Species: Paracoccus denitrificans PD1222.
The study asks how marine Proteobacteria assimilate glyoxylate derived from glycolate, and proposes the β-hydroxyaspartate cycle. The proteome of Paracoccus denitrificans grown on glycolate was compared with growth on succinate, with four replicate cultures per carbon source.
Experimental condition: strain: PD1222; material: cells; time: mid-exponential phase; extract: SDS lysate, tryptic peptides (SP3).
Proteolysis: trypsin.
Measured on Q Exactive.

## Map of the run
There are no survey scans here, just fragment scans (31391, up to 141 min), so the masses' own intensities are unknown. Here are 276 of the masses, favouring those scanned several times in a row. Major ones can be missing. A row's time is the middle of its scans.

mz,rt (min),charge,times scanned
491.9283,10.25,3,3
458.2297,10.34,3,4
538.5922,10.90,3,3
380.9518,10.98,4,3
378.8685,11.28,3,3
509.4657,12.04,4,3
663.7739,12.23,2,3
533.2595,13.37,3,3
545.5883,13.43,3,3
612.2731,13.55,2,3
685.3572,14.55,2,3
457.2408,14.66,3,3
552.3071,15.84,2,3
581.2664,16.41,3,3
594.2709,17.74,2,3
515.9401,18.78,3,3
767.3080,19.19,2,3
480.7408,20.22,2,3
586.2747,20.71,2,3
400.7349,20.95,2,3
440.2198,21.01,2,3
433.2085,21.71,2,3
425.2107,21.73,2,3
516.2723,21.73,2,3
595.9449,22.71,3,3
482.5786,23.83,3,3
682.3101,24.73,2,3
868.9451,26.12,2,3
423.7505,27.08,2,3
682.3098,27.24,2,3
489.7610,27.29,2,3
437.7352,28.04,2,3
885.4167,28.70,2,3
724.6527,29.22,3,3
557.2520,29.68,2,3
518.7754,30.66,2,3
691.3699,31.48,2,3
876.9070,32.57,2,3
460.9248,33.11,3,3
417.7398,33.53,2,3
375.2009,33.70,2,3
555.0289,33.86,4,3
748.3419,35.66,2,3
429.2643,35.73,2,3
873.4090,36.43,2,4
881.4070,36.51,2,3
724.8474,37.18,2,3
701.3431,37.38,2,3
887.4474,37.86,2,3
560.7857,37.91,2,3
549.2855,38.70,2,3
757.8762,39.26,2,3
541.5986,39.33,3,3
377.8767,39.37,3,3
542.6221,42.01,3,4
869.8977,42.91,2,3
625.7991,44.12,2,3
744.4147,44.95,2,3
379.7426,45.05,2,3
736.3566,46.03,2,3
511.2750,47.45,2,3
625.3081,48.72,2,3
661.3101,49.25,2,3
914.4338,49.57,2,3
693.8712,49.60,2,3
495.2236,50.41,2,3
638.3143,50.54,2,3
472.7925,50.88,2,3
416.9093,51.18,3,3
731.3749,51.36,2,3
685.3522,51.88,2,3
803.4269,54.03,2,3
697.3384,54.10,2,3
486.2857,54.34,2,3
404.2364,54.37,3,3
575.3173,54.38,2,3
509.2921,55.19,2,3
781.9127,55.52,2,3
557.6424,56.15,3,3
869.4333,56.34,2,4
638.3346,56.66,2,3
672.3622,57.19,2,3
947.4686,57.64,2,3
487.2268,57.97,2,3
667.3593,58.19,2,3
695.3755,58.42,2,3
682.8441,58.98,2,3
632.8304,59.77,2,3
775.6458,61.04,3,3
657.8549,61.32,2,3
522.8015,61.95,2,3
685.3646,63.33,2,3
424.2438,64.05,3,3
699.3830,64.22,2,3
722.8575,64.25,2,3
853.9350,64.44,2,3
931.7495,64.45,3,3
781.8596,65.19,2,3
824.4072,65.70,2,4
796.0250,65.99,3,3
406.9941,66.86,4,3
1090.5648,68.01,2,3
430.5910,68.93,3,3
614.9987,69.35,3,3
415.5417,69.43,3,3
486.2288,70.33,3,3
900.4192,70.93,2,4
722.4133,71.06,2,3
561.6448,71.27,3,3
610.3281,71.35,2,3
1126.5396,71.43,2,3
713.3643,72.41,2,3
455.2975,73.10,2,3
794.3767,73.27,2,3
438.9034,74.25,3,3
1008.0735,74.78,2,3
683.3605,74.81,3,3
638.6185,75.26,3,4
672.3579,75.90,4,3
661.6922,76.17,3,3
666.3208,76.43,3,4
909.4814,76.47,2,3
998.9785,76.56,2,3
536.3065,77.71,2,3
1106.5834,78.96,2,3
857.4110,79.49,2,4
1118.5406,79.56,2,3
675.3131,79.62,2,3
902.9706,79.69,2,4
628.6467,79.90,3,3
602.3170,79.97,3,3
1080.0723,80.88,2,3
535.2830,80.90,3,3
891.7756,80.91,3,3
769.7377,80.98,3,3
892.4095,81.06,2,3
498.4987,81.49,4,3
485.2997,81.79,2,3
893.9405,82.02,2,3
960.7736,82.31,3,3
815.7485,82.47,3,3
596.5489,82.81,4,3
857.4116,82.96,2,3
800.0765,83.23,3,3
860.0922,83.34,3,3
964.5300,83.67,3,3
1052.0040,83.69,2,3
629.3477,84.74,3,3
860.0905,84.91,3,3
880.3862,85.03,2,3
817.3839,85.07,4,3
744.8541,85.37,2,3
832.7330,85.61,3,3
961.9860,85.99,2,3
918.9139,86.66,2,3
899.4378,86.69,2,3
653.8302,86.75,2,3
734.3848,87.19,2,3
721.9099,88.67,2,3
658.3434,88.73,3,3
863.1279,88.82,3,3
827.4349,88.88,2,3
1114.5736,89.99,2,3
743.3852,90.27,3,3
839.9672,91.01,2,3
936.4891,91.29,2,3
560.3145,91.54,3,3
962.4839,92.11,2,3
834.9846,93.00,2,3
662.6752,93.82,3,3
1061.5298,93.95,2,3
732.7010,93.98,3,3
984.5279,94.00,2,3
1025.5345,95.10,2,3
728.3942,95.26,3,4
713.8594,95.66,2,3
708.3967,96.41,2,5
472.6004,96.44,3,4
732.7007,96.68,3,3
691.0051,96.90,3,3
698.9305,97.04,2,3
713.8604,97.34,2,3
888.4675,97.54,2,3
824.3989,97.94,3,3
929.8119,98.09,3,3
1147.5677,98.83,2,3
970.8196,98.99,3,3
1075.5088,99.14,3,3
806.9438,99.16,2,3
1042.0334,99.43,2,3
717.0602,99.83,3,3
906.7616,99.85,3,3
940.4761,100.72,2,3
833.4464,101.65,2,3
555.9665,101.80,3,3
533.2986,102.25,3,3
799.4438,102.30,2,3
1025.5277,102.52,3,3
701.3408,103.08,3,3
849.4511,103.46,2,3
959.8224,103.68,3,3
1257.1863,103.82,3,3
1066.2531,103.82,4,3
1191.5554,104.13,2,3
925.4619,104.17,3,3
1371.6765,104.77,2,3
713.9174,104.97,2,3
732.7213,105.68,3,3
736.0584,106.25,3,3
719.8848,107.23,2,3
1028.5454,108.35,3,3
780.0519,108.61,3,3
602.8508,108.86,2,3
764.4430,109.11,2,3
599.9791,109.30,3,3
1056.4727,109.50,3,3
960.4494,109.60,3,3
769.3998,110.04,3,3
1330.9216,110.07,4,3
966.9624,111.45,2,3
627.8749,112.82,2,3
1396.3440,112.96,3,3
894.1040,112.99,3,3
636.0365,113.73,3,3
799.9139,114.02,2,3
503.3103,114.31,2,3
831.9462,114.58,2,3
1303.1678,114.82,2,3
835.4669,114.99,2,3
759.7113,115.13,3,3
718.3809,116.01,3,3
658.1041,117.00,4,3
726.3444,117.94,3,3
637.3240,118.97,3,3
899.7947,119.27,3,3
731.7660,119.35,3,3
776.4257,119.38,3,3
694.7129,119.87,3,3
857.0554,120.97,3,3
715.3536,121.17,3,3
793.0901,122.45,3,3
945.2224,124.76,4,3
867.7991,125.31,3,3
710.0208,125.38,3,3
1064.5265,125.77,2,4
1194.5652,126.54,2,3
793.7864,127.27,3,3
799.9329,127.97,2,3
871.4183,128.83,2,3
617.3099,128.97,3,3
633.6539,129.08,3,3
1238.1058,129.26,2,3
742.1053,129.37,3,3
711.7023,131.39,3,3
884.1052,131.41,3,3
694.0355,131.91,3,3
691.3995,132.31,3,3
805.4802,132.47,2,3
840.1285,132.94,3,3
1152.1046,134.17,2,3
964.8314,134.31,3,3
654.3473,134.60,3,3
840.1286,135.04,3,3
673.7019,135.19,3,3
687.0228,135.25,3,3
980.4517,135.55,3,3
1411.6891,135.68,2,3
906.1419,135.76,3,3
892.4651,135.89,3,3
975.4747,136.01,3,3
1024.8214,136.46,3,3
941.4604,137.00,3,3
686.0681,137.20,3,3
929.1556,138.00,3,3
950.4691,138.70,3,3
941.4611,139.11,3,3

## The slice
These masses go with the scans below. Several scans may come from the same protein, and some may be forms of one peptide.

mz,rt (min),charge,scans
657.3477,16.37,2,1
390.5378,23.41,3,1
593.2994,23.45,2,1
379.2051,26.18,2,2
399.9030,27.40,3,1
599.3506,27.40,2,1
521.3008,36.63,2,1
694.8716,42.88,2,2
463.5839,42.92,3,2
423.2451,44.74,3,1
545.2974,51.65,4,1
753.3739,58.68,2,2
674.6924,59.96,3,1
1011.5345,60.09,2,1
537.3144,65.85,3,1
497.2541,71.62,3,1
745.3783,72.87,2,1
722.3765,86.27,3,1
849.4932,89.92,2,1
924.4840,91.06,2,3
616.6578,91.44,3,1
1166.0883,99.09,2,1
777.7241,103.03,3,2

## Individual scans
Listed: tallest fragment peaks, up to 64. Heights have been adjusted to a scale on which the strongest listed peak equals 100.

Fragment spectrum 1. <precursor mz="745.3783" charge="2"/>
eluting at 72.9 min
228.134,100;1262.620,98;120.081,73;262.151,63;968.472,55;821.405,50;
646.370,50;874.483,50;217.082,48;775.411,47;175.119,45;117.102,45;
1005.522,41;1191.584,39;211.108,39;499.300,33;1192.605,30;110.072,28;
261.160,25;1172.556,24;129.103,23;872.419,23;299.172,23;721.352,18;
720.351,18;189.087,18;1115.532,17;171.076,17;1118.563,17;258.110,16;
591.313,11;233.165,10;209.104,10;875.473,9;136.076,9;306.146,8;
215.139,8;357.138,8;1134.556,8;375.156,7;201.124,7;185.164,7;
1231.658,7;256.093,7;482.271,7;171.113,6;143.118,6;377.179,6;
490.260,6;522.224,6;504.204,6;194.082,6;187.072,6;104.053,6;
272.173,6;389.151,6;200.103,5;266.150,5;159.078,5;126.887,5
Best match: VQAGEMVEFPGGIR (confident)
From: ATP synthase subunit alpha (atpA, A1B8N8)
Peak identities:
104.053  immonium M
120.081  immonium F
143.118  int. GI-28
159.078  int. GE-28
171.113  int. GI
175.119  y1
187.072  int. GE
200.103  int. QA
211.108  b2-17
228.134  b2
258.110  int. AGE
299.172  b3
389.151  int. AGEM
482.271  y5-17
499.300  y5
646.370  y6
775.411  y7
874.483  y8
1005.522  y9
1134.556  y10
1191.584  y11
1262.620  y12
Looks chimeric with: TDTGFFTETLDSR (2+), giving b2 217.082, y2 262.151, y3 377.179, y4 490.260, b5 522.224, y5 591.313, y6 720.351, y7 821.405, y8 968.472, y9 1115.532, y10 1172.556

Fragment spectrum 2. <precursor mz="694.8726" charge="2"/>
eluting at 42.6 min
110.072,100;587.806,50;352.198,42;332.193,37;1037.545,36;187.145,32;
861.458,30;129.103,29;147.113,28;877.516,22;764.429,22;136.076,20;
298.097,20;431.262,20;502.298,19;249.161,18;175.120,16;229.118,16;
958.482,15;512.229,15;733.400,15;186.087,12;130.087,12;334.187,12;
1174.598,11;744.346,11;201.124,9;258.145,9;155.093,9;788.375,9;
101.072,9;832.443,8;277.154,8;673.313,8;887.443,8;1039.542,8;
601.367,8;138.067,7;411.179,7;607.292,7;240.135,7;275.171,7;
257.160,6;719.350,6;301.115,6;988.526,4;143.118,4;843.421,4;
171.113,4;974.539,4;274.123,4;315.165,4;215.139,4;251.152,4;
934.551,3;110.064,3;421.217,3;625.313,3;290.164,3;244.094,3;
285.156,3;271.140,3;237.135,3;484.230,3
Best match: TLHC(+57.02)IYVAVGQK (confident)
From: ATP synthase subunit alpha (atpA, A1B8N8)
Peak identities:
101.072  immonium Q
110.072  immonium H
129.103  y1-18
130.087  y1-17
136.076  immonium Y
143.118  int. VA-28
147.113  y1
171.113  int. VA
186.087  int. GQ
187.145  a2
215.139  b2
249.161  int. IY-28
251.152  int. LH
257.160  y2-18
258.145  y2-17
274.123  int. C(+57.02)I
275.171  y2
277.154  int. IY
285.156  int. VGQ
298.097  int. HC(+57.02)
315.165  y3-17
332.193  y3
334.187  b3-18
352.198  b3
411.179  int. LHC(+57.02)
431.262  y4
484.230  a4
502.298  y5
512.229  b4
587.806  y10^2+
601.367  y6
625.313  b5
764.429  y7
788.375  b6
877.516  y8
887.443  b7
958.482  b8
1037.545  y9
1039.542  b9-18
1174.598  y10

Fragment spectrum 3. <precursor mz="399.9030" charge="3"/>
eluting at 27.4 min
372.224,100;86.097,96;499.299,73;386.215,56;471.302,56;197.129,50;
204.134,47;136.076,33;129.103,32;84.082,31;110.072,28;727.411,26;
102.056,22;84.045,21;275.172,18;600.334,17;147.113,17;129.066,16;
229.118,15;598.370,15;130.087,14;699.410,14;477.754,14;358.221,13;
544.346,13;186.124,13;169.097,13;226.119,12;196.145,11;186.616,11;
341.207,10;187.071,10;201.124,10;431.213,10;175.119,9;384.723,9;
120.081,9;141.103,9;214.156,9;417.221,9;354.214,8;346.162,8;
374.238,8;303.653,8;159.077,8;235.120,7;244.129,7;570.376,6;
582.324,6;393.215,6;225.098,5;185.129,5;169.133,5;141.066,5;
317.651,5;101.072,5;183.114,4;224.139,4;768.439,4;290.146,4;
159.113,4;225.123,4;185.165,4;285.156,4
Best match: RTGAIVEVPAGK (confident)
From: ATP synthase subunit alpha (atpA, A1B8N8)
Peak identities:
84.045  immonium E-18
84.082  immonium K-17
86.097  immonium L/I
101.072  int. GA-28
102.056  immonium E
129.066  int. GA
129.103  y1-18
130.087  y1-17
141.066  int. TG-18
141.103  int. PA-28
147.113  y1
159.077  int. TG
169.097  int. PA
169.133  int. VP-28
185.129  int. AI
186.124  y2-18
186.616  y4^2+
197.129  int. VP
201.124  int. VE-28
204.134  y2
226.119  int. PAG
229.118  int. VE
275.172  y3
354.214  y4-18
358.221  a4
372.224  y4
386.215  b4
471.302  a5
499.299  b5
570.376  a6
582.324  y6-18
598.370  b6
600.334  y6
699.410  y7
727.411  b7

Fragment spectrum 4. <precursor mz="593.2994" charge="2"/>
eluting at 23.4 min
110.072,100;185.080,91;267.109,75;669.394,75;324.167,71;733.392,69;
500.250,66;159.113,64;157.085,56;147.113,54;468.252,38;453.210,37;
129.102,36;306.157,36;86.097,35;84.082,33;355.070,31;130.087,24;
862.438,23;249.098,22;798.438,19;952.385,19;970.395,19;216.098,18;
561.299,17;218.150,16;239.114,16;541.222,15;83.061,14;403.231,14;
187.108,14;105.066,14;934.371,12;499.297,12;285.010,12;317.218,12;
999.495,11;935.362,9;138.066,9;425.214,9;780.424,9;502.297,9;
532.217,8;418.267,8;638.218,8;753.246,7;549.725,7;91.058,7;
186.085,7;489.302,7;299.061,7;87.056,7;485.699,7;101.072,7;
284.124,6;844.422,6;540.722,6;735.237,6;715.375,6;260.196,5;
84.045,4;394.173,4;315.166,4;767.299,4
Best match: SVHEPM(+15.99)ATGLK (confident)
From: ATP synthase subunit alpha (atpA, A1B8N8)
Peak identities:
84.045  immonium E-18
84.082  immonium K-17
86.097  immonium L/I
110.072  immonium H
129.102  y1-18
130.087  y1-17
147.113  y1
159.113  a2
187.108  b2
239.114  int. HE-28
249.098  int. HE-18
260.196  y2
267.109  int. HE
306.157  b3-18
317.218  y3
324.167  b3
418.267  y4
425.214  a4
453.210  b4
468.252  y9-64^2+
489.302  y5
500.250  y9^2+
561.299  precursor-64^2+
669.394  y7-64
715.375  y7-18
733.392  y7
798.438  y8-64
844.422  y8-18
862.438  y8
999.495  y9

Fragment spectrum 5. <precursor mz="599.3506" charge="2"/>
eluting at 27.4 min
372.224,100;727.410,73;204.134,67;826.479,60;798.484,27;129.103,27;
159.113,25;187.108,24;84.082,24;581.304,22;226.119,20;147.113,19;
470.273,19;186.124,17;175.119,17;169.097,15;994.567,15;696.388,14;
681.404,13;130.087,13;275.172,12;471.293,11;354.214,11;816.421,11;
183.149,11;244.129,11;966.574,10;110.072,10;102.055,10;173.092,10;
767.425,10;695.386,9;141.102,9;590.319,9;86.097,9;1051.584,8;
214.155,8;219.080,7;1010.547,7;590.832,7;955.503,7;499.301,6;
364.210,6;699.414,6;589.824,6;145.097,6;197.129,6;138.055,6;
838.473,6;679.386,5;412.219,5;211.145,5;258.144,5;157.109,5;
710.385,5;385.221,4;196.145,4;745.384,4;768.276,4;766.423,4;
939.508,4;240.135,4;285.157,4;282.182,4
Same neutral mass as scan 3, in a different charge state and at about the same time. The peaks in common include scan 3's b5, b7, y1, y2, y3 and y4.
Best match: RTGAIVEVPAGK (confident)
From: ATP synthase subunit alpha (atpA, A1B8N8)
Peak identities:
84.082  immonium K-17
86.097  immonium L/I
102.055  immonium E
129.103  y1-18
130.087  y1-17
141.102  int. PA-28
147.113  y1
169.097  int. PA
186.124  y2-18
187.108  y2-17
197.129  int. VP
204.134  y2
226.119  int. PAG
258.144  y3-17
275.172  y3
354.214  y4-18
364.210  b7^2+
372.224  y4
471.293  y5
499.301  b5
590.832  precursor-17^2+
699.414  a7
710.385  b7-17
727.410  b7
798.484  a8
826.479  b8
966.574  a10
994.567  b10
1051.584  b11

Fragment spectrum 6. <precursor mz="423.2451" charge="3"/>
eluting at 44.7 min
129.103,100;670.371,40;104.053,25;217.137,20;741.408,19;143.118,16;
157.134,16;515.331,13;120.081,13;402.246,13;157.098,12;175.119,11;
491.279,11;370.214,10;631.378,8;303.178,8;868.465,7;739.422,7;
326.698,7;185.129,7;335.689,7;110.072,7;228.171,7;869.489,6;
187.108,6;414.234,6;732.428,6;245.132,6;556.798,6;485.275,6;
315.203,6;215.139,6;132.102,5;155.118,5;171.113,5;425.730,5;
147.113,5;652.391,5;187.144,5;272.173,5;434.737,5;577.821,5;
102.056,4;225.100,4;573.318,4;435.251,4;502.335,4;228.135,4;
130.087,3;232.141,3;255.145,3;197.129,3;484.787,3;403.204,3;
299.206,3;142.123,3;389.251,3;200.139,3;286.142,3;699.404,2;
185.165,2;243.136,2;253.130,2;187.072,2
Best match: IADVKAPGIMPR (confident)
From: ATP synthase subunit alpha (atpA, A1B8N8)
Peak identities:
104.053  immonium M
157.134  a2
175.119  y1
185.129  b2
255.145  y2-17
272.173  y2
286.142  int. ADV
299.206  int. VKA
335.689  y6^2+
414.234  int. ADVK
435.251  y8^2+
484.787  y9^2+
573.318  y5
577.821  y11^2+
670.371  y6
741.408  y7

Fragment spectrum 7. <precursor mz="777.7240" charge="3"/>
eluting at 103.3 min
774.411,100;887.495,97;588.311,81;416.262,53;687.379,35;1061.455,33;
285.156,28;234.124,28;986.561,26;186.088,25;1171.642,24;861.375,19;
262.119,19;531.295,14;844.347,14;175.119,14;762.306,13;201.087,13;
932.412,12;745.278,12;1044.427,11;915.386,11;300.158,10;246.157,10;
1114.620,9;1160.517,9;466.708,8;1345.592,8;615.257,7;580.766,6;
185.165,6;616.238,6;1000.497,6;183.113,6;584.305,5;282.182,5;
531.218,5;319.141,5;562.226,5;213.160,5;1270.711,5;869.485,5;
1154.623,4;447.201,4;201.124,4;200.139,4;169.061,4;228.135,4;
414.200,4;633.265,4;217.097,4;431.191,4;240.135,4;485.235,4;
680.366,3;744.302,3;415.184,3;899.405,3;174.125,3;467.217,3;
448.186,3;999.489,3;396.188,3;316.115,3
Best match: NFGQDAEVAEVGQVLSVGDGIAR (confident)
From: ATP synthase subunit alpha (atpA, A1B8N8)
Peak identities:
175.119  y1
183.113  int. LS-18
185.165  int. VL-28
186.088  int. GQ
200.139  int. QV-28
201.087  int. AE
201.124  int. LS
213.160  int. VL
228.135  int. QV
234.124  a2
246.157  y2
262.119  b2
285.156  int. VGQ
300.158  int. AEV
316.115  int. DAE
319.141  b3
414.200  int. EVGQ
415.184  int. DAEV
416.262  y4
447.201  b4
448.186  int. FGQD
562.226  b5
588.311  y6
615.257  b6-18
616.238  b6-17
633.265  b6
687.379  y7
744.302  b7-18
745.278  b7-17
762.306  b7
774.411  y8
844.347  b8-17
861.375  b8
869.485  y9-18
887.495  y9
915.386  b9-17
932.412  b9
986.561  y10
1044.427  b10-17
1061.455  b10
1114.620  y11
1154.623  y12-17
1160.517  b11
1171.642  y12
1270.711  y13
1345.592  b13

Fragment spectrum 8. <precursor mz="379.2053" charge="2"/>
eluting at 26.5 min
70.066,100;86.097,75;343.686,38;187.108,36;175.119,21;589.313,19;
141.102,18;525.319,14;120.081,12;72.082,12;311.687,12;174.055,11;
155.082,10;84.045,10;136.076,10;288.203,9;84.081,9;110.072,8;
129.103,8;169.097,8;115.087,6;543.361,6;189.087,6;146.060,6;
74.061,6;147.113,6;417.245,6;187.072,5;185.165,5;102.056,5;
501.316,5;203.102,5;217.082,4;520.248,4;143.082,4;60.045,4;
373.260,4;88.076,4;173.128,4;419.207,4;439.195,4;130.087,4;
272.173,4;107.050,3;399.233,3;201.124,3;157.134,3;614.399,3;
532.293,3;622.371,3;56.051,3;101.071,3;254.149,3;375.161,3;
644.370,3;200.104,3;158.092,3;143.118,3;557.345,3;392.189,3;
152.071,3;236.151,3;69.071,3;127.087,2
Best match: APGIM(+15.99)PR (confident)
From: ATP synthase subunit alpha (atpA, A1B8N8)
Peak identities:
70.066  immonium P
86.097  immonium L/I
127.087  int. PG-28
141.102  a2
155.082  int. PG
158.092  y1-17
169.097  b2
175.119  y1
272.173  y2
311.687  y6-64^2+
343.686  y6^2+
419.207  y3
525.319  y5-64
532.293  y4
589.313  y5
622.371  y6-64

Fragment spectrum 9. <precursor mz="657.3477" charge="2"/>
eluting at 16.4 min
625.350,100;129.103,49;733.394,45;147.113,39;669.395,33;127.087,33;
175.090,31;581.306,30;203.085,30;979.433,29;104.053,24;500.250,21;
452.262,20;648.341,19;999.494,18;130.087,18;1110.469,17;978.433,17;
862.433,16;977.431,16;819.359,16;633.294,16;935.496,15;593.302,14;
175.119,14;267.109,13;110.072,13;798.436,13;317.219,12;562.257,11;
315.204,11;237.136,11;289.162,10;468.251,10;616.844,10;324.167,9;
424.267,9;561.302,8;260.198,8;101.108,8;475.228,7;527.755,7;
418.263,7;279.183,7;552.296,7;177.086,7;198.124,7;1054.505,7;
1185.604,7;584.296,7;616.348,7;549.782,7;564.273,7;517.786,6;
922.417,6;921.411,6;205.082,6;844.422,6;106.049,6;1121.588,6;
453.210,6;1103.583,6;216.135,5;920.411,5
Compared with scan 4, this peptide measures about 128.10 Da heavier. Shared peaks include that scan's y1, y2, y3, y4, y7, y8, y9 and y9^2+. Moved by the same mass: that scan's b2 to 315.204 (b3 here), b3 to 452.262 (b4 here), b4 to 581.306 (b5 here).
Best match: KSVHEPM(+15.99)ATGLK (confident)
From: ATP synthase subunit alpha (atpA, A1B8N8)
Peak identities:
101.108  a1
104.053  immonium M
110.072  immonium H
129.103  y1-18
130.087  y1-17
147.113  y1
198.124  b2-18
216.135  b2
260.198  y2
315.204  b3
317.219  y3
324.167  int. SVH
418.263  y4
424.267  a4
452.262  b4
453.210  int. SVHE
468.251  y9-64^2+
500.250  y9^2+
517.786  y10-64^2+
527.755  b10^2+
549.782  y10^2+
561.302  y11-64^2+
564.273  b5-17
581.306  b5
584.296  b11^2+
593.302  y11^2+
625.350  precursor-64^2+
648.341  precursor-18^2+
669.395  y7-64
733.394  y7
798.436  y8-64
844.422  y8-18
862.433  y8
935.496  y9-64
999.494  y9
1054.505  b10
1103.583  b11-64
1185.604  y11

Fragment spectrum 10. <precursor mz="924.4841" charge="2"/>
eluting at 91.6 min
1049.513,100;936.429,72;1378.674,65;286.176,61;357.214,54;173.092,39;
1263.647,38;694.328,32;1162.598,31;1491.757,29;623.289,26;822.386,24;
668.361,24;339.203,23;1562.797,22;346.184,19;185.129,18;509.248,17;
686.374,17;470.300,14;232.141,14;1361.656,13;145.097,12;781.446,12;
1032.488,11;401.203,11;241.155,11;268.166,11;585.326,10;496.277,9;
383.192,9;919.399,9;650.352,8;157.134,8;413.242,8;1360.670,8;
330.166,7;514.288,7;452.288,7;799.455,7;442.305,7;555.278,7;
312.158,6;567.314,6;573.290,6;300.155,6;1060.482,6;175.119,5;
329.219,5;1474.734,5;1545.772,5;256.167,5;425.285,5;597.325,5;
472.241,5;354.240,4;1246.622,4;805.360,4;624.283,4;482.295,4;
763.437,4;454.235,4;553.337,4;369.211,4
Best match: TAIALDTILNQANYNGR (confident)
From: ATP synthase subunit alpha (atpA, A1B8N8)
Peak identities:
145.097  a2
157.134  int. AI-28
173.092  b2
175.119  y1
185.129  int. AI
232.141  y2
256.167  int. AIA
268.166  b3-18
286.176  b3
300.155  int. ALD
312.158  int. LDT-18
329.219  a4
330.166  int. LDT
339.203  b4-18
346.184  y3
357.214  b4
401.203  int. ALDT
413.242  int. IALD
442.305  a5
452.288  b5-18
470.300  b5
509.248  y4
567.314  b6-18
573.290  y10-17^2+
585.326  b6
623.289  y5
668.361  b7-18
686.374  b7
694.328  y6
781.446  b8-18
799.455  b8
805.360  y7-17
822.386  y7
919.399  y8-17
936.429  y8
1032.488  y9-17
1049.513  y9
1162.598  y10
1246.622  y11-17
1263.647  y11
1360.670  y12-18
1361.656  y12-17
1378.674  y12
1474.734  y13-17
1491.757  y13
1545.772  y14-17
1562.797  y14

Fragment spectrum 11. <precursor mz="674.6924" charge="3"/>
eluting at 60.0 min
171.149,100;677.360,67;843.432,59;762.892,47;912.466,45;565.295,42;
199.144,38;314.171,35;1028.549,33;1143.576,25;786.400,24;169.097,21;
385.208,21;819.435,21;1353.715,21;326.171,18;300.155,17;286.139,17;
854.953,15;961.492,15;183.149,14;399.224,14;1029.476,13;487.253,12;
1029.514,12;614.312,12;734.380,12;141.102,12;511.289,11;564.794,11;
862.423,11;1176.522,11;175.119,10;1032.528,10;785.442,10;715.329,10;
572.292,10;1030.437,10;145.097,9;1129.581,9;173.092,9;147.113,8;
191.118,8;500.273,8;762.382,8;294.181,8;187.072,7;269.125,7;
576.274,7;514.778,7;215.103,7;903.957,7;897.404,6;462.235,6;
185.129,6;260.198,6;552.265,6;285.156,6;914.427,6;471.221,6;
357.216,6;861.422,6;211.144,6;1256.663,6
Best match: VVDALGNPIDGKGPLNASER (confident)
From: ATP synthase subunit alpha (atpA, A1B8N8)
Peak identities:
171.149  a2
175.119  y1
183.149  int. PI-28
185.129  int. AL
187.072  int. DA
199.144  b2
211.144  int. PI
215.103  int. VD
269.125  int. GNP
285.156  int. LGN
286.139  int. VDA
300.155  int. DAL
314.171  b3
326.171  int. PID
357.216  a4
385.208  b4
399.224  int. VDAL
462.235  y4
511.289  int. PIDGK
514.778  y10^2+
572.292  y11^2+
576.274  y5
677.360  y13^2+
734.380  y14^2+
762.892  y15^2+
819.435  y16^2+
843.432  y8
854.953  y17^2+
903.957  y18-17^2+
912.466  y18^2+
1028.549  y10
1143.576  y11
1256.663  y12
1353.715  y13

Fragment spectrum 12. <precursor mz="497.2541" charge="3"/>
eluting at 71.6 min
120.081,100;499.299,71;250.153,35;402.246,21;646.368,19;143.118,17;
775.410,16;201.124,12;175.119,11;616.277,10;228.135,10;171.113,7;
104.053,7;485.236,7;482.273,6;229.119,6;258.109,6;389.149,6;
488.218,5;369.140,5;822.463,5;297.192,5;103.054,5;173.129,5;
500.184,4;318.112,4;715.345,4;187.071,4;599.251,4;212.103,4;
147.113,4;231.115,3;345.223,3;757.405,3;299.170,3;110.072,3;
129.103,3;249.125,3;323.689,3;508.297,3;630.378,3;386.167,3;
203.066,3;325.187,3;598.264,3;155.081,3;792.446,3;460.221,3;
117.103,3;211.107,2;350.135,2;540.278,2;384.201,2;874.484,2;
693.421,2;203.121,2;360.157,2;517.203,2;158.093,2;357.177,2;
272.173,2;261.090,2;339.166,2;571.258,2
Same neutral mass as scan 1, in a different charge state. Shared peaks include scan 1's b2, b3, y1, y5, y6, y7 and y8.
Best match: VQAGEMVEFPGGIR (confident)
From: ATP synthase subunit alpha (atpA, A1B8N8)
Peak identities:
104.053  immonium M
120.081  immonium F
143.118  int. GI-28
155.081  int. PG
158.093  y1-17
171.113  int. GI
175.119  y1
187.071  int. GE
201.124  int. VE-28
203.121  int. MV-28
211.107  b2-17
212.103  int. PGG
228.135  b2
229.119  int. VE
231.115  int. MV
250.153  y5^2+
258.109  int. AGE
261.090  int. EM
299.170  b3
318.112  int. GEM
323.689  y6^2+
325.187  int. PGGI
339.166  b4-17
345.223  y3
360.157  int. EMV
386.167  int. QAGE
389.149  int. AGEM
402.246  y4
482.273  y5-17
485.236  b5
499.299  y5
598.264  b6-18
599.251  b6-17
616.277  b6
646.368  y6
715.345  b7
757.405  y7-18
775.410  y7
874.484  y8

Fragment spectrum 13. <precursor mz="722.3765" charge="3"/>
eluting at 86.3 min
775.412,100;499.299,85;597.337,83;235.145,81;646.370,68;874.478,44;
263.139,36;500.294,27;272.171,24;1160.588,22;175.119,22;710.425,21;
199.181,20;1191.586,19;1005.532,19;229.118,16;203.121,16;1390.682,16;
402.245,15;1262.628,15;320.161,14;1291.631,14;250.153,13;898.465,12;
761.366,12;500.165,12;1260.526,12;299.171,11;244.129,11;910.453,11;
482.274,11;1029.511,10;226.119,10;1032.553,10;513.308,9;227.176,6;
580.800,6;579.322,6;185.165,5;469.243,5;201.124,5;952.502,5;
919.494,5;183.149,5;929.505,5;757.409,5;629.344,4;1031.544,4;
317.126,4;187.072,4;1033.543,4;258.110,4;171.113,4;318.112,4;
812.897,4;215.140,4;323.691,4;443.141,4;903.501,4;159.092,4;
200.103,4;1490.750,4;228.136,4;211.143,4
Against scan 1, this peptide measures about 675.37 Da heavier. Shared peaks include that scan's y1, y5, y6, y7, y8, y9, y11 and y12. Shifted by that mass: scan 1's b2 to 903.501 (b8 here).
Best match: VYGLDKVQAGEMVEFPGGIR (confident)
From: ATP synthase subunit alpha (atpA, A1B8N8)
Peak identities:
171.113  int. GL
175.119  y1
187.072  int. GE
200.103  int. QA
201.124  int. LD-28
228.136  int. VQ
229.118  int. LD
235.145  a2
244.129  int. DK
250.153  y5^2+
258.110  int. AGE
263.139  b2
299.171  int. VQA
318.112  int. GEM
320.161  b3
323.691  y6^2+
402.245  y4
482.274  y5-17
499.299  y5
580.800  b11^2+
629.344  y6-17
646.370  y6
757.409  y7-18
775.412  y7
874.478  y8
903.501  b8
1005.532  y9
1031.544  b10
1160.588  b11
1191.586  y11
1262.628  y12
1291.631  b12
1390.682  b13

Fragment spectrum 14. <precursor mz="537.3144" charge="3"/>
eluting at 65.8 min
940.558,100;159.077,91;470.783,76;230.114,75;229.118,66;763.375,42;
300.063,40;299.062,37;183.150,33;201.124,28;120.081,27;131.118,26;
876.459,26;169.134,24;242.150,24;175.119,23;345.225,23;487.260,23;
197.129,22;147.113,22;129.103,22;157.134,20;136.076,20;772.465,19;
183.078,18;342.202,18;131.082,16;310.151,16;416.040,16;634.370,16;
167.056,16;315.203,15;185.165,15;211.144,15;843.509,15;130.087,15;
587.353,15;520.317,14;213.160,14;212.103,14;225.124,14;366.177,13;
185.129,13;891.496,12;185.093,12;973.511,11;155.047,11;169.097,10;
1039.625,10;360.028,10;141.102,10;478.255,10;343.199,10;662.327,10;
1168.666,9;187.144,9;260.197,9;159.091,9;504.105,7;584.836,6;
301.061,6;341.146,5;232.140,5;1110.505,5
Best match: TGAIVEVPAGKELLGR (confident)
From: ATP synthase subunit alpha (atpA, A1B8N8)
Peak identities:
131.082  a2
159.077  b2
175.119  y1
212.103  b3-18
230.114  b3
232.140  y2
242.150  int. GAI
315.203  a4
342.202  int. IVE
343.199  b4
345.225  y3
470.783  y9^2+
520.317  y10^2+
584.836  y11^2+
587.353  y5
634.370  y12^2+
772.465  y7
843.509  y8
940.558  y9
1039.625  y10
1168.666  y11

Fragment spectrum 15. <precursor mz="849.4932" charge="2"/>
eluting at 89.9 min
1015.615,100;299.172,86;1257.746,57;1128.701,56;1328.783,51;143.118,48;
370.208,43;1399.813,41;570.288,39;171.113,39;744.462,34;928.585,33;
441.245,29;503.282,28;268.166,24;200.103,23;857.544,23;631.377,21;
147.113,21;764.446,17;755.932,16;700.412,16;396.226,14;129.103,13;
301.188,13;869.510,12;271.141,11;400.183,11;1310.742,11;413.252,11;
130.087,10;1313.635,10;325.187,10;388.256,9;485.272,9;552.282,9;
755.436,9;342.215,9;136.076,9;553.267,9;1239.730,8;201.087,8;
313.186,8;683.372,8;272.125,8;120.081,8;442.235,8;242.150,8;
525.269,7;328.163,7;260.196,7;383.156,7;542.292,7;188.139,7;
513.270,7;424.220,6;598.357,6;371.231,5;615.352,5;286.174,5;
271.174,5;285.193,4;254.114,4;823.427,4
Best match: GIQAAEISAILKDQIK (confident)
From: ATP synthase subunit alpha (atpA, A1B8N8)
Peak identities:
129.103  y1-18
130.087  y1-17
143.118  a2
147.113  y1
171.113  b2
200.103  int. QA
201.087  int. AE
242.150  int. IQ
254.114  int. AAE-18
260.196  y2
271.141  int. QAA
271.174  a3
272.125  int. AAE
299.172  b3
313.186  int. IQA
342.215  a4
370.208  b4
371.231  y3-17
388.256  y3
400.183  int. QAAE
413.252  a5
424.220  b5-17
441.245  b5
485.272  y4-18
503.282  y4
542.292  a6
552.282  b6-18
553.267  b6-17
570.288  b6
598.357  b12^2+
631.377  y5
683.372  b7
700.412  y13^2+
744.462  y6
755.436  y14-18^2+
755.932  y14-17^2+
764.446  y14^2+
823.427  b9-18
857.544  y7
928.585  y8
1015.615  y9
1128.701  y10
1239.730  y11-18
1257.746  y11
1310.742  b13
1328.783  y12
1399.813  y13

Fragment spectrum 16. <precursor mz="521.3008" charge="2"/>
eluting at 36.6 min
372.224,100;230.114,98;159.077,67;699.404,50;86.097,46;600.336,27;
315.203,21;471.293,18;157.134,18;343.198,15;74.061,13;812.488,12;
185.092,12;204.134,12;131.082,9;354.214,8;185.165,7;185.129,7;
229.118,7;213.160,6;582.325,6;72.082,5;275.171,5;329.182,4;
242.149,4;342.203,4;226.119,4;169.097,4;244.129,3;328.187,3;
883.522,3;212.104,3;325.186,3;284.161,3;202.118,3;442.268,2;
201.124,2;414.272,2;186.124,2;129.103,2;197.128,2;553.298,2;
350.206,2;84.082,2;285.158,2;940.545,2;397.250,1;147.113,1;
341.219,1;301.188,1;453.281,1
Relative to scan 5, this peptide measures about 156.10 Da lighter. Shared peaks include scan 5's y1, y2, y3, y4 and y5. Moved by the same mass: scan 5's b5 to 343.198 (b4 here).
Best match: TGAIVEVPAGK (confident)
From: ATP synthase subunit alpha (atpA, A1B8N8)
Peak identities:
72.082  immonium V
74.061  a1
84.082  immonium K-17
86.097  immonium L/I
129.103  y1-18
131.082  a2
147.113  y1
157.134  int. AI-28
159.077  b2
169.097  int. PA
185.129  int. AI
185.165  int. IV-28
186.124  y2-18
197.128  int. VP
201.124  int. VE-28
202.118  a3
204.134  y2
212.104  b3-18
213.160  int. IV
226.119  int. PAG
229.118  int. VE
230.114  b3
242.149  int. GAI
275.171  y3
315.203  a4
325.186  b4-18
328.187  int. VEV
341.219  int. GAIV
342.203  int. IVE
343.198  b4
350.206  y7^2+
354.214  y4-18
372.224  y4
414.272  a5
442.268  b5
471.293  y5
553.298  b6-18
582.325  y6-18
600.336  y6
699.404  y7
812.488  y8
883.522  y9
940.545  y10

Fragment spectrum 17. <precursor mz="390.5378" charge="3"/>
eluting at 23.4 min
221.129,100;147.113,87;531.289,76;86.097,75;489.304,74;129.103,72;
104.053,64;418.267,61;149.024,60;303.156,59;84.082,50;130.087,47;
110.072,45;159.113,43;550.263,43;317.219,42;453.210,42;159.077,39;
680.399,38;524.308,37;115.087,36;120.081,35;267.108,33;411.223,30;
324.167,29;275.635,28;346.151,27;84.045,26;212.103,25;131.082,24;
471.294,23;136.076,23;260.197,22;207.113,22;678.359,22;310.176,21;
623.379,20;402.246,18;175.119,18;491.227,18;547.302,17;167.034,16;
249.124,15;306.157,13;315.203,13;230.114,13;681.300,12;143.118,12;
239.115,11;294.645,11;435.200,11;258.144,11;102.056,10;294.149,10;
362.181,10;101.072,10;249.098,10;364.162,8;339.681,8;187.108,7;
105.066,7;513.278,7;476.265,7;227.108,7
Compared with scan 4, the neutral mass is about 15.99 Da lighter. Shared peaks include scan 4's b2, b3, b4, y1, y2, y3, y4 and y5.
Best match: SVHEPMATGLK (confident)
From: ATP synthase subunit alpha (atpA, A1B8N8)
Peak identities:
84.045  immonium E-18
84.082  immonium K-17
86.097  immonium L/I
102.056  immonium E
104.053  immonium M
110.072  immonium H
129.103  y1-18
130.087  y1-17
147.113  y1
159.113  y3^2+
187.108  b2
212.103  int. ATG-18
227.108  b4^2+
230.114  int. ATG
239.115  int. HE-28
249.098  int. HE-18
260.197  y2
267.108  int. HE
275.635  b5^2+
306.157  b3-18
317.219  y3
324.167  b3
346.151  int. HEP-18
364.162  int. HEP
418.267  y4
435.200  b4-18
453.210  b4
471.294  y5-18
489.304  y5
550.263  b5
681.300  b6
Looks chimeric with: TGVITYK (2+), giving b2 159.077, b3 258.144, y2 310.176, y3 411.223, y4 524.308, y5 623.379, y6 680.399

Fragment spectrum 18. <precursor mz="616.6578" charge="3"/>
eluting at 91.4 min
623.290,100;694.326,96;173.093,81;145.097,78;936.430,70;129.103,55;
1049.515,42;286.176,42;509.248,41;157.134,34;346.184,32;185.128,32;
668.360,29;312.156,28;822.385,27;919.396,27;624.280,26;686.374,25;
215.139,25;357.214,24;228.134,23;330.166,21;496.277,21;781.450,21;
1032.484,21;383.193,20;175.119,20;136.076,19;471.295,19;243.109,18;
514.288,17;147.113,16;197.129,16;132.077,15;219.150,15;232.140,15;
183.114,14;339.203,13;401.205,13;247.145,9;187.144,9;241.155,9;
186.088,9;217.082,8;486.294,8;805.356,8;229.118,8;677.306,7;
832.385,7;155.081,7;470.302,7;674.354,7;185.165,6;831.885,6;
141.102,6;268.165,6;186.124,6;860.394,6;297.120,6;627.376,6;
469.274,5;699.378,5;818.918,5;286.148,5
Same neutral mass as scan 10, in a different charge state and at about the same time. Recurring here: that scan's y2, y3, y4, y5, y6, y7, y8 and y9.
Best match: TAIALDTILNQANYNGR (confident)
From: ATP synthase subunit alpha (atpA, A1B8N8)
Peak identities:
136.076  immonium Y
145.097  a2
155.081  b2-18
157.134  int. AI-28
173.093  b2
175.119  y1
185.128  int. AI
186.088  int. AN
187.144  int. TI-28
197.129  int. TI-18
215.139  int. TI
217.082  int. DT
228.134  int. LN
229.118  int. LD
232.140  y2
243.109  int. NQ
268.165  b3-18
286.176  b3
312.156  int. LDT-18
330.166  int. LDT
339.203  b4-18
346.184  y3
357.214  b4
401.205  int. ALDT
469.274  int. ILNQ
470.302  b5
509.248  y4
623.290  y5
668.360  b7-18
677.306  y6-17
686.374  b7
694.326  y6
781.450  b8-18
805.356  y7-17
822.385  y7
919.396  y8-17
936.430  y8
1032.484  y9-17
1049.515  y9

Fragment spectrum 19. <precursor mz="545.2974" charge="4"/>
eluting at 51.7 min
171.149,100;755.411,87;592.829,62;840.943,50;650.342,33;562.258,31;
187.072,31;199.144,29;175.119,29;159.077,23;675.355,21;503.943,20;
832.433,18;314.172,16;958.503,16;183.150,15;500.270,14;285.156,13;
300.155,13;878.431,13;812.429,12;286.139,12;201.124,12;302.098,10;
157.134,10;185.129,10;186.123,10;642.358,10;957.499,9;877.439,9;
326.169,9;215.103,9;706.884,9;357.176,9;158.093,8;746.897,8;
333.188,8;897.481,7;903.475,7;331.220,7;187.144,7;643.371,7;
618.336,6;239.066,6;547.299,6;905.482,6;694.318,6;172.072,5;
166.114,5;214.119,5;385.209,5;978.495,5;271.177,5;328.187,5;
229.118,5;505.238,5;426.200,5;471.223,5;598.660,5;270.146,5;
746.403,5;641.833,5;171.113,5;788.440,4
Relative to scan 11, the neutral mass is about 156.11 Da heavier. Shared peaks include scan 11's b2, b3, b4 and y1. Shifted by that mass, divided by the ion's charge: scan 11's y4 to 618.336 (y5 here), y10^2+ to 592.829 (y11^2+ here), y11^2+ to 650.342 (y12^2+ here), y13^2+ to 755.411 (y14^2+ here), y14^2+ to 812.429 (y15^2+ here).
Best match: VVDALGNPIDGKGPLNASERR (confident)
From: ATP synthase subunit alpha (atpA, A1B8N8)
Peak identities:
157.134  int. AL-28
158.093  y1-17
159.077  int. AS
166.114  y2^2+
171.113  int. LG
171.149  a2
172.072  int. GN
175.119  y1
185.129  int. AL
186.123  int. GK
199.144  b2
201.124  int. ID-28
215.103  int. VD
229.118  int. ID
285.156  int. LGN
286.139  int. VDA
300.155  int. DAL
314.172  b3
326.169  int. PID
331.220  y2
357.176  int. DALG
385.209  b4
500.270  y9^2+
503.943  y14^3+
547.299  y4
592.829  y11^2+
598.660  y17^3+
618.336  y5
641.833  y12-17^2+
650.342  y12^2+
706.884  y13^2+
746.403  y14-18^2+
746.897  y14-17^2+
755.411  y14^2+
812.429  y15^2+
832.433  y16-17^2+
840.943  y16^2+
897.481  y17^2+
Looks chimeric with: GEDLGASWVR (2+), giving b2 187.072, b3 302.098, y6 675.355, y7 788.440, y8 903.475

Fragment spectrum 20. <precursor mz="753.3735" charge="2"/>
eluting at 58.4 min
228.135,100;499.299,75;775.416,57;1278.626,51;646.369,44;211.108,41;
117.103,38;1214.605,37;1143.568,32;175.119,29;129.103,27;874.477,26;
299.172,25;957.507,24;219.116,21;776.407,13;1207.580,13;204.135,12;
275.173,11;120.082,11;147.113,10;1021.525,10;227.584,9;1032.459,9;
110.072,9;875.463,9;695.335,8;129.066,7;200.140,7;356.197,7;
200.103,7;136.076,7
Relative to scan 1, the neutral mass is about 15.99 Da heavier. Recurring here: that scan's b2, b3, y1, y5, y6, y7 and y8. Shifted by that mass: that scan's y9 to 1021.525, y11 to 1207.580, y12 to 1278.626.
Best match: VQAGEM(+15.99)VEFPGGIR (confident)
From: ATP synthase subunit alpha (atpA, A1B8N8)
Peak identities:
120.082  immonium F
129.066  int. AG
175.119  y1
200.103  int. QA
200.140  a2
211.108  b2-17
228.135  b2
299.172  b3
356.197  b4
499.299  y5
646.369  y6
695.335  y13-17^2+
775.416  y7
874.477  y8
1021.525  y9
1207.580  y11
1278.626  y12

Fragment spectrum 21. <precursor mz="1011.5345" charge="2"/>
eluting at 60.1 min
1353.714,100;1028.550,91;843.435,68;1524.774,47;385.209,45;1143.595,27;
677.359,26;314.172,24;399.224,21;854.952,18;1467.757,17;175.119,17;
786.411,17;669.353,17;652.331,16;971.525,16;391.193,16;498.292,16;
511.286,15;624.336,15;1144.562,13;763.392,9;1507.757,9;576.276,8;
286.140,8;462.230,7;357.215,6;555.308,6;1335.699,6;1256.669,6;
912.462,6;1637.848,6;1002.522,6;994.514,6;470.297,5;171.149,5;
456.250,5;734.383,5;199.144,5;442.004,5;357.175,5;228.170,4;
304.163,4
Same neutral mass as scan 11, in a different charge state and at about the same time. Recurring here: that scan's y8, y10, y12, y13, y13^2+, y14^2+, y17^2+ and y18^2+.
Best match: VVDALGNPIDGKGPLNASER (confident)
From: ATP synthase subunit alpha (atpA, A1B8N8)
Peak identities:
171.149  a2
175.119  y1
199.144  b2
286.140  int. VDA
304.163  y2
314.172  b3
357.175  int. DALG
357.215  a4
385.209  b4
391.193  y3
399.224  int. VDAL
462.230  y4
470.297  a5
498.292  b5
511.286  int. PIDGK
555.308  b6
576.276  y5
652.331  b7-17
669.353  b7
677.359  y13^2+
734.383  y14^2+
786.411  y7
843.435  y8
854.952  y17^2+
912.462  y18^2+
971.525  y9
994.514  b10
1002.522  precursor-18^2+
1028.550  y10
1256.669  y12
1335.699  y13-18
1353.714  y13
1467.757  y14
1507.757  y15-17
1524.774  y15
1637.848  y16

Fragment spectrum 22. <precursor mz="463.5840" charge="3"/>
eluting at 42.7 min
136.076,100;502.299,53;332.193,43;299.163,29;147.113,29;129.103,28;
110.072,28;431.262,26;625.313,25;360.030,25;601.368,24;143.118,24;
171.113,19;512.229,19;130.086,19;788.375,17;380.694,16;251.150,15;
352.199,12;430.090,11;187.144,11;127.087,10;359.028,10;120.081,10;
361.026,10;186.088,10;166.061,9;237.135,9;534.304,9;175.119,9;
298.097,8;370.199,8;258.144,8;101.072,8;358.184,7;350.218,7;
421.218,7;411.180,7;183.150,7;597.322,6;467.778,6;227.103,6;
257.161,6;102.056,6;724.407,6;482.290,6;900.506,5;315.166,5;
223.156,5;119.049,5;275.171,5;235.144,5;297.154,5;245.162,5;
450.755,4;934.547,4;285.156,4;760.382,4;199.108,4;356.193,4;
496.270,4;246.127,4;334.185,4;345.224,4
Same neutral mass as scan 2, in a different charge state and at about the same time. Shared peaks include scan 2's b5, b6, y1, y2, y3, y4, y5 and y6.
Best match: TLHC(+57.02)IYVAVGQK (confident)
From: ATP synthase subunit alpha (atpA, A1B8N8)
Peak identities:
101.072  immonium Q
110.072  immonium H
129.103  y1-18
130.086  y1-17
136.076  immonium Y
143.118  int. VA-28
147.113  y1
171.113  int. VA
186.088  int. GQ
187.144  a2
223.156  int. LH-28
251.150  int. LH
257.161  y2-18
258.144  y2-17
275.171  y2
285.156  int. VGQ
298.097  int. HC(+57.02)
315.166  y3-17
332.193  y3
334.185  b3-18
352.199  b3
356.193  int. AVGQ
411.180  int. LHC(+57.02)
431.262  y4
502.299  y5
512.229  b4
597.322  a5
601.368  y6
625.313  b5
760.382  a6
788.375  b6

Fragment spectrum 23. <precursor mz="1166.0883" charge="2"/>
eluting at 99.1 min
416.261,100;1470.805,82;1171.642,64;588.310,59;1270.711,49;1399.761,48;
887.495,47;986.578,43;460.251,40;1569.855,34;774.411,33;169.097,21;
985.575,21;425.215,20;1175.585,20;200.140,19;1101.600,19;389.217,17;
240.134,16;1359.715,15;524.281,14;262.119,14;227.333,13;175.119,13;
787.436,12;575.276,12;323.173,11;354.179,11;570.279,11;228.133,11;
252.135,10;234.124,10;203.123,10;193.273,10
Same neutral mass as scan 7, at another charge, but 4 min earlier. Shared peaks include scan 7's b2, y1, y4, y6, y8, y9, y12 and y13.
Best match: NFGQDAEVAEVGQVLSVGDGIAR (confident)
From: ATP synthase subunit alpha (atpA, A1B8N8)
Peak identities:
175.119  y1
200.140  int. QV-28
228.133  int. QV
234.124  a2
262.119  b2
416.261  y4
588.310  y6
774.411  y8
887.495  y9
1171.642  y12
1270.711  y13
1399.761  y14
1470.805  y15
1569.855  y16

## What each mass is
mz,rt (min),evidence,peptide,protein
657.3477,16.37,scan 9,KSVHEPM(+15.99)ATGLK,atpA
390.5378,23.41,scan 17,SVHEPMATGLK,atpA
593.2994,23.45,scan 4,SVHEPM(+15.99)ATGLK,atpA
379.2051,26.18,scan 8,APGIM(+15.99)PR,atpA
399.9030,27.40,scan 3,RTGAIVEVPAGK,atpA
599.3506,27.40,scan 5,RTGAIVEVPAGK,atpA
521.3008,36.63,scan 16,TGAIVEVPAGK,atpA
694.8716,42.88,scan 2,TLHC(+57.02)IYVAVGQK,atpA
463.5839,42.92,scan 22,TLHC(+57.02)IYVAVGQK,atpA
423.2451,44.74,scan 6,IADVKAPGIMPR,atpA
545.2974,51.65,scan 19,VVDALGNPIDGKGPLNASERR,atpA
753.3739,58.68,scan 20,VQAGEM(+15.99)VEFPGGIR,atpA
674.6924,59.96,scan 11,VVDALGNPIDGKGPLNASER,atpA
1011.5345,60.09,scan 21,VVDALGNPIDGKGPLNASER,atpA
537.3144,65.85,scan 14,TGAIVEVPAGKELLGR,atpA
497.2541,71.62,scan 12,VQAGEMVEFPGGIR,atpA
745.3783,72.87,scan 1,VQAGEMVEFPGGIR,atpA
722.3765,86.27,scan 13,VYGLDKVQAGEMVEFPGGIR,atpA
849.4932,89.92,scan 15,GIQAAEISAILKDQIK,atpA
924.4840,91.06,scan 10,TAIALDTILNQANYNGR,atpA
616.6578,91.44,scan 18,TAIALDTILNQANYNGR,atpA
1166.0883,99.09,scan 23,NFGQDAEVAEVGQVLSVGDGIAR,atpA
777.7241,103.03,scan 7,NFGQDAEVAEVGQVLSVGDGIAR,atpA

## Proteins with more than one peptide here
- Scans 1, 2, 3, 4, 5, 6, 7, 8, 9, 10, 11, 12, 13, 14, 15, 16, 17, 18, 19, 20, 21, 22 and 23: 15 peptides of ATP synthase subunit alpha (atpA, A1B8N8). These scans cover residues 2-60, 90-151, 176-192 and 199-210 of its 511 residues.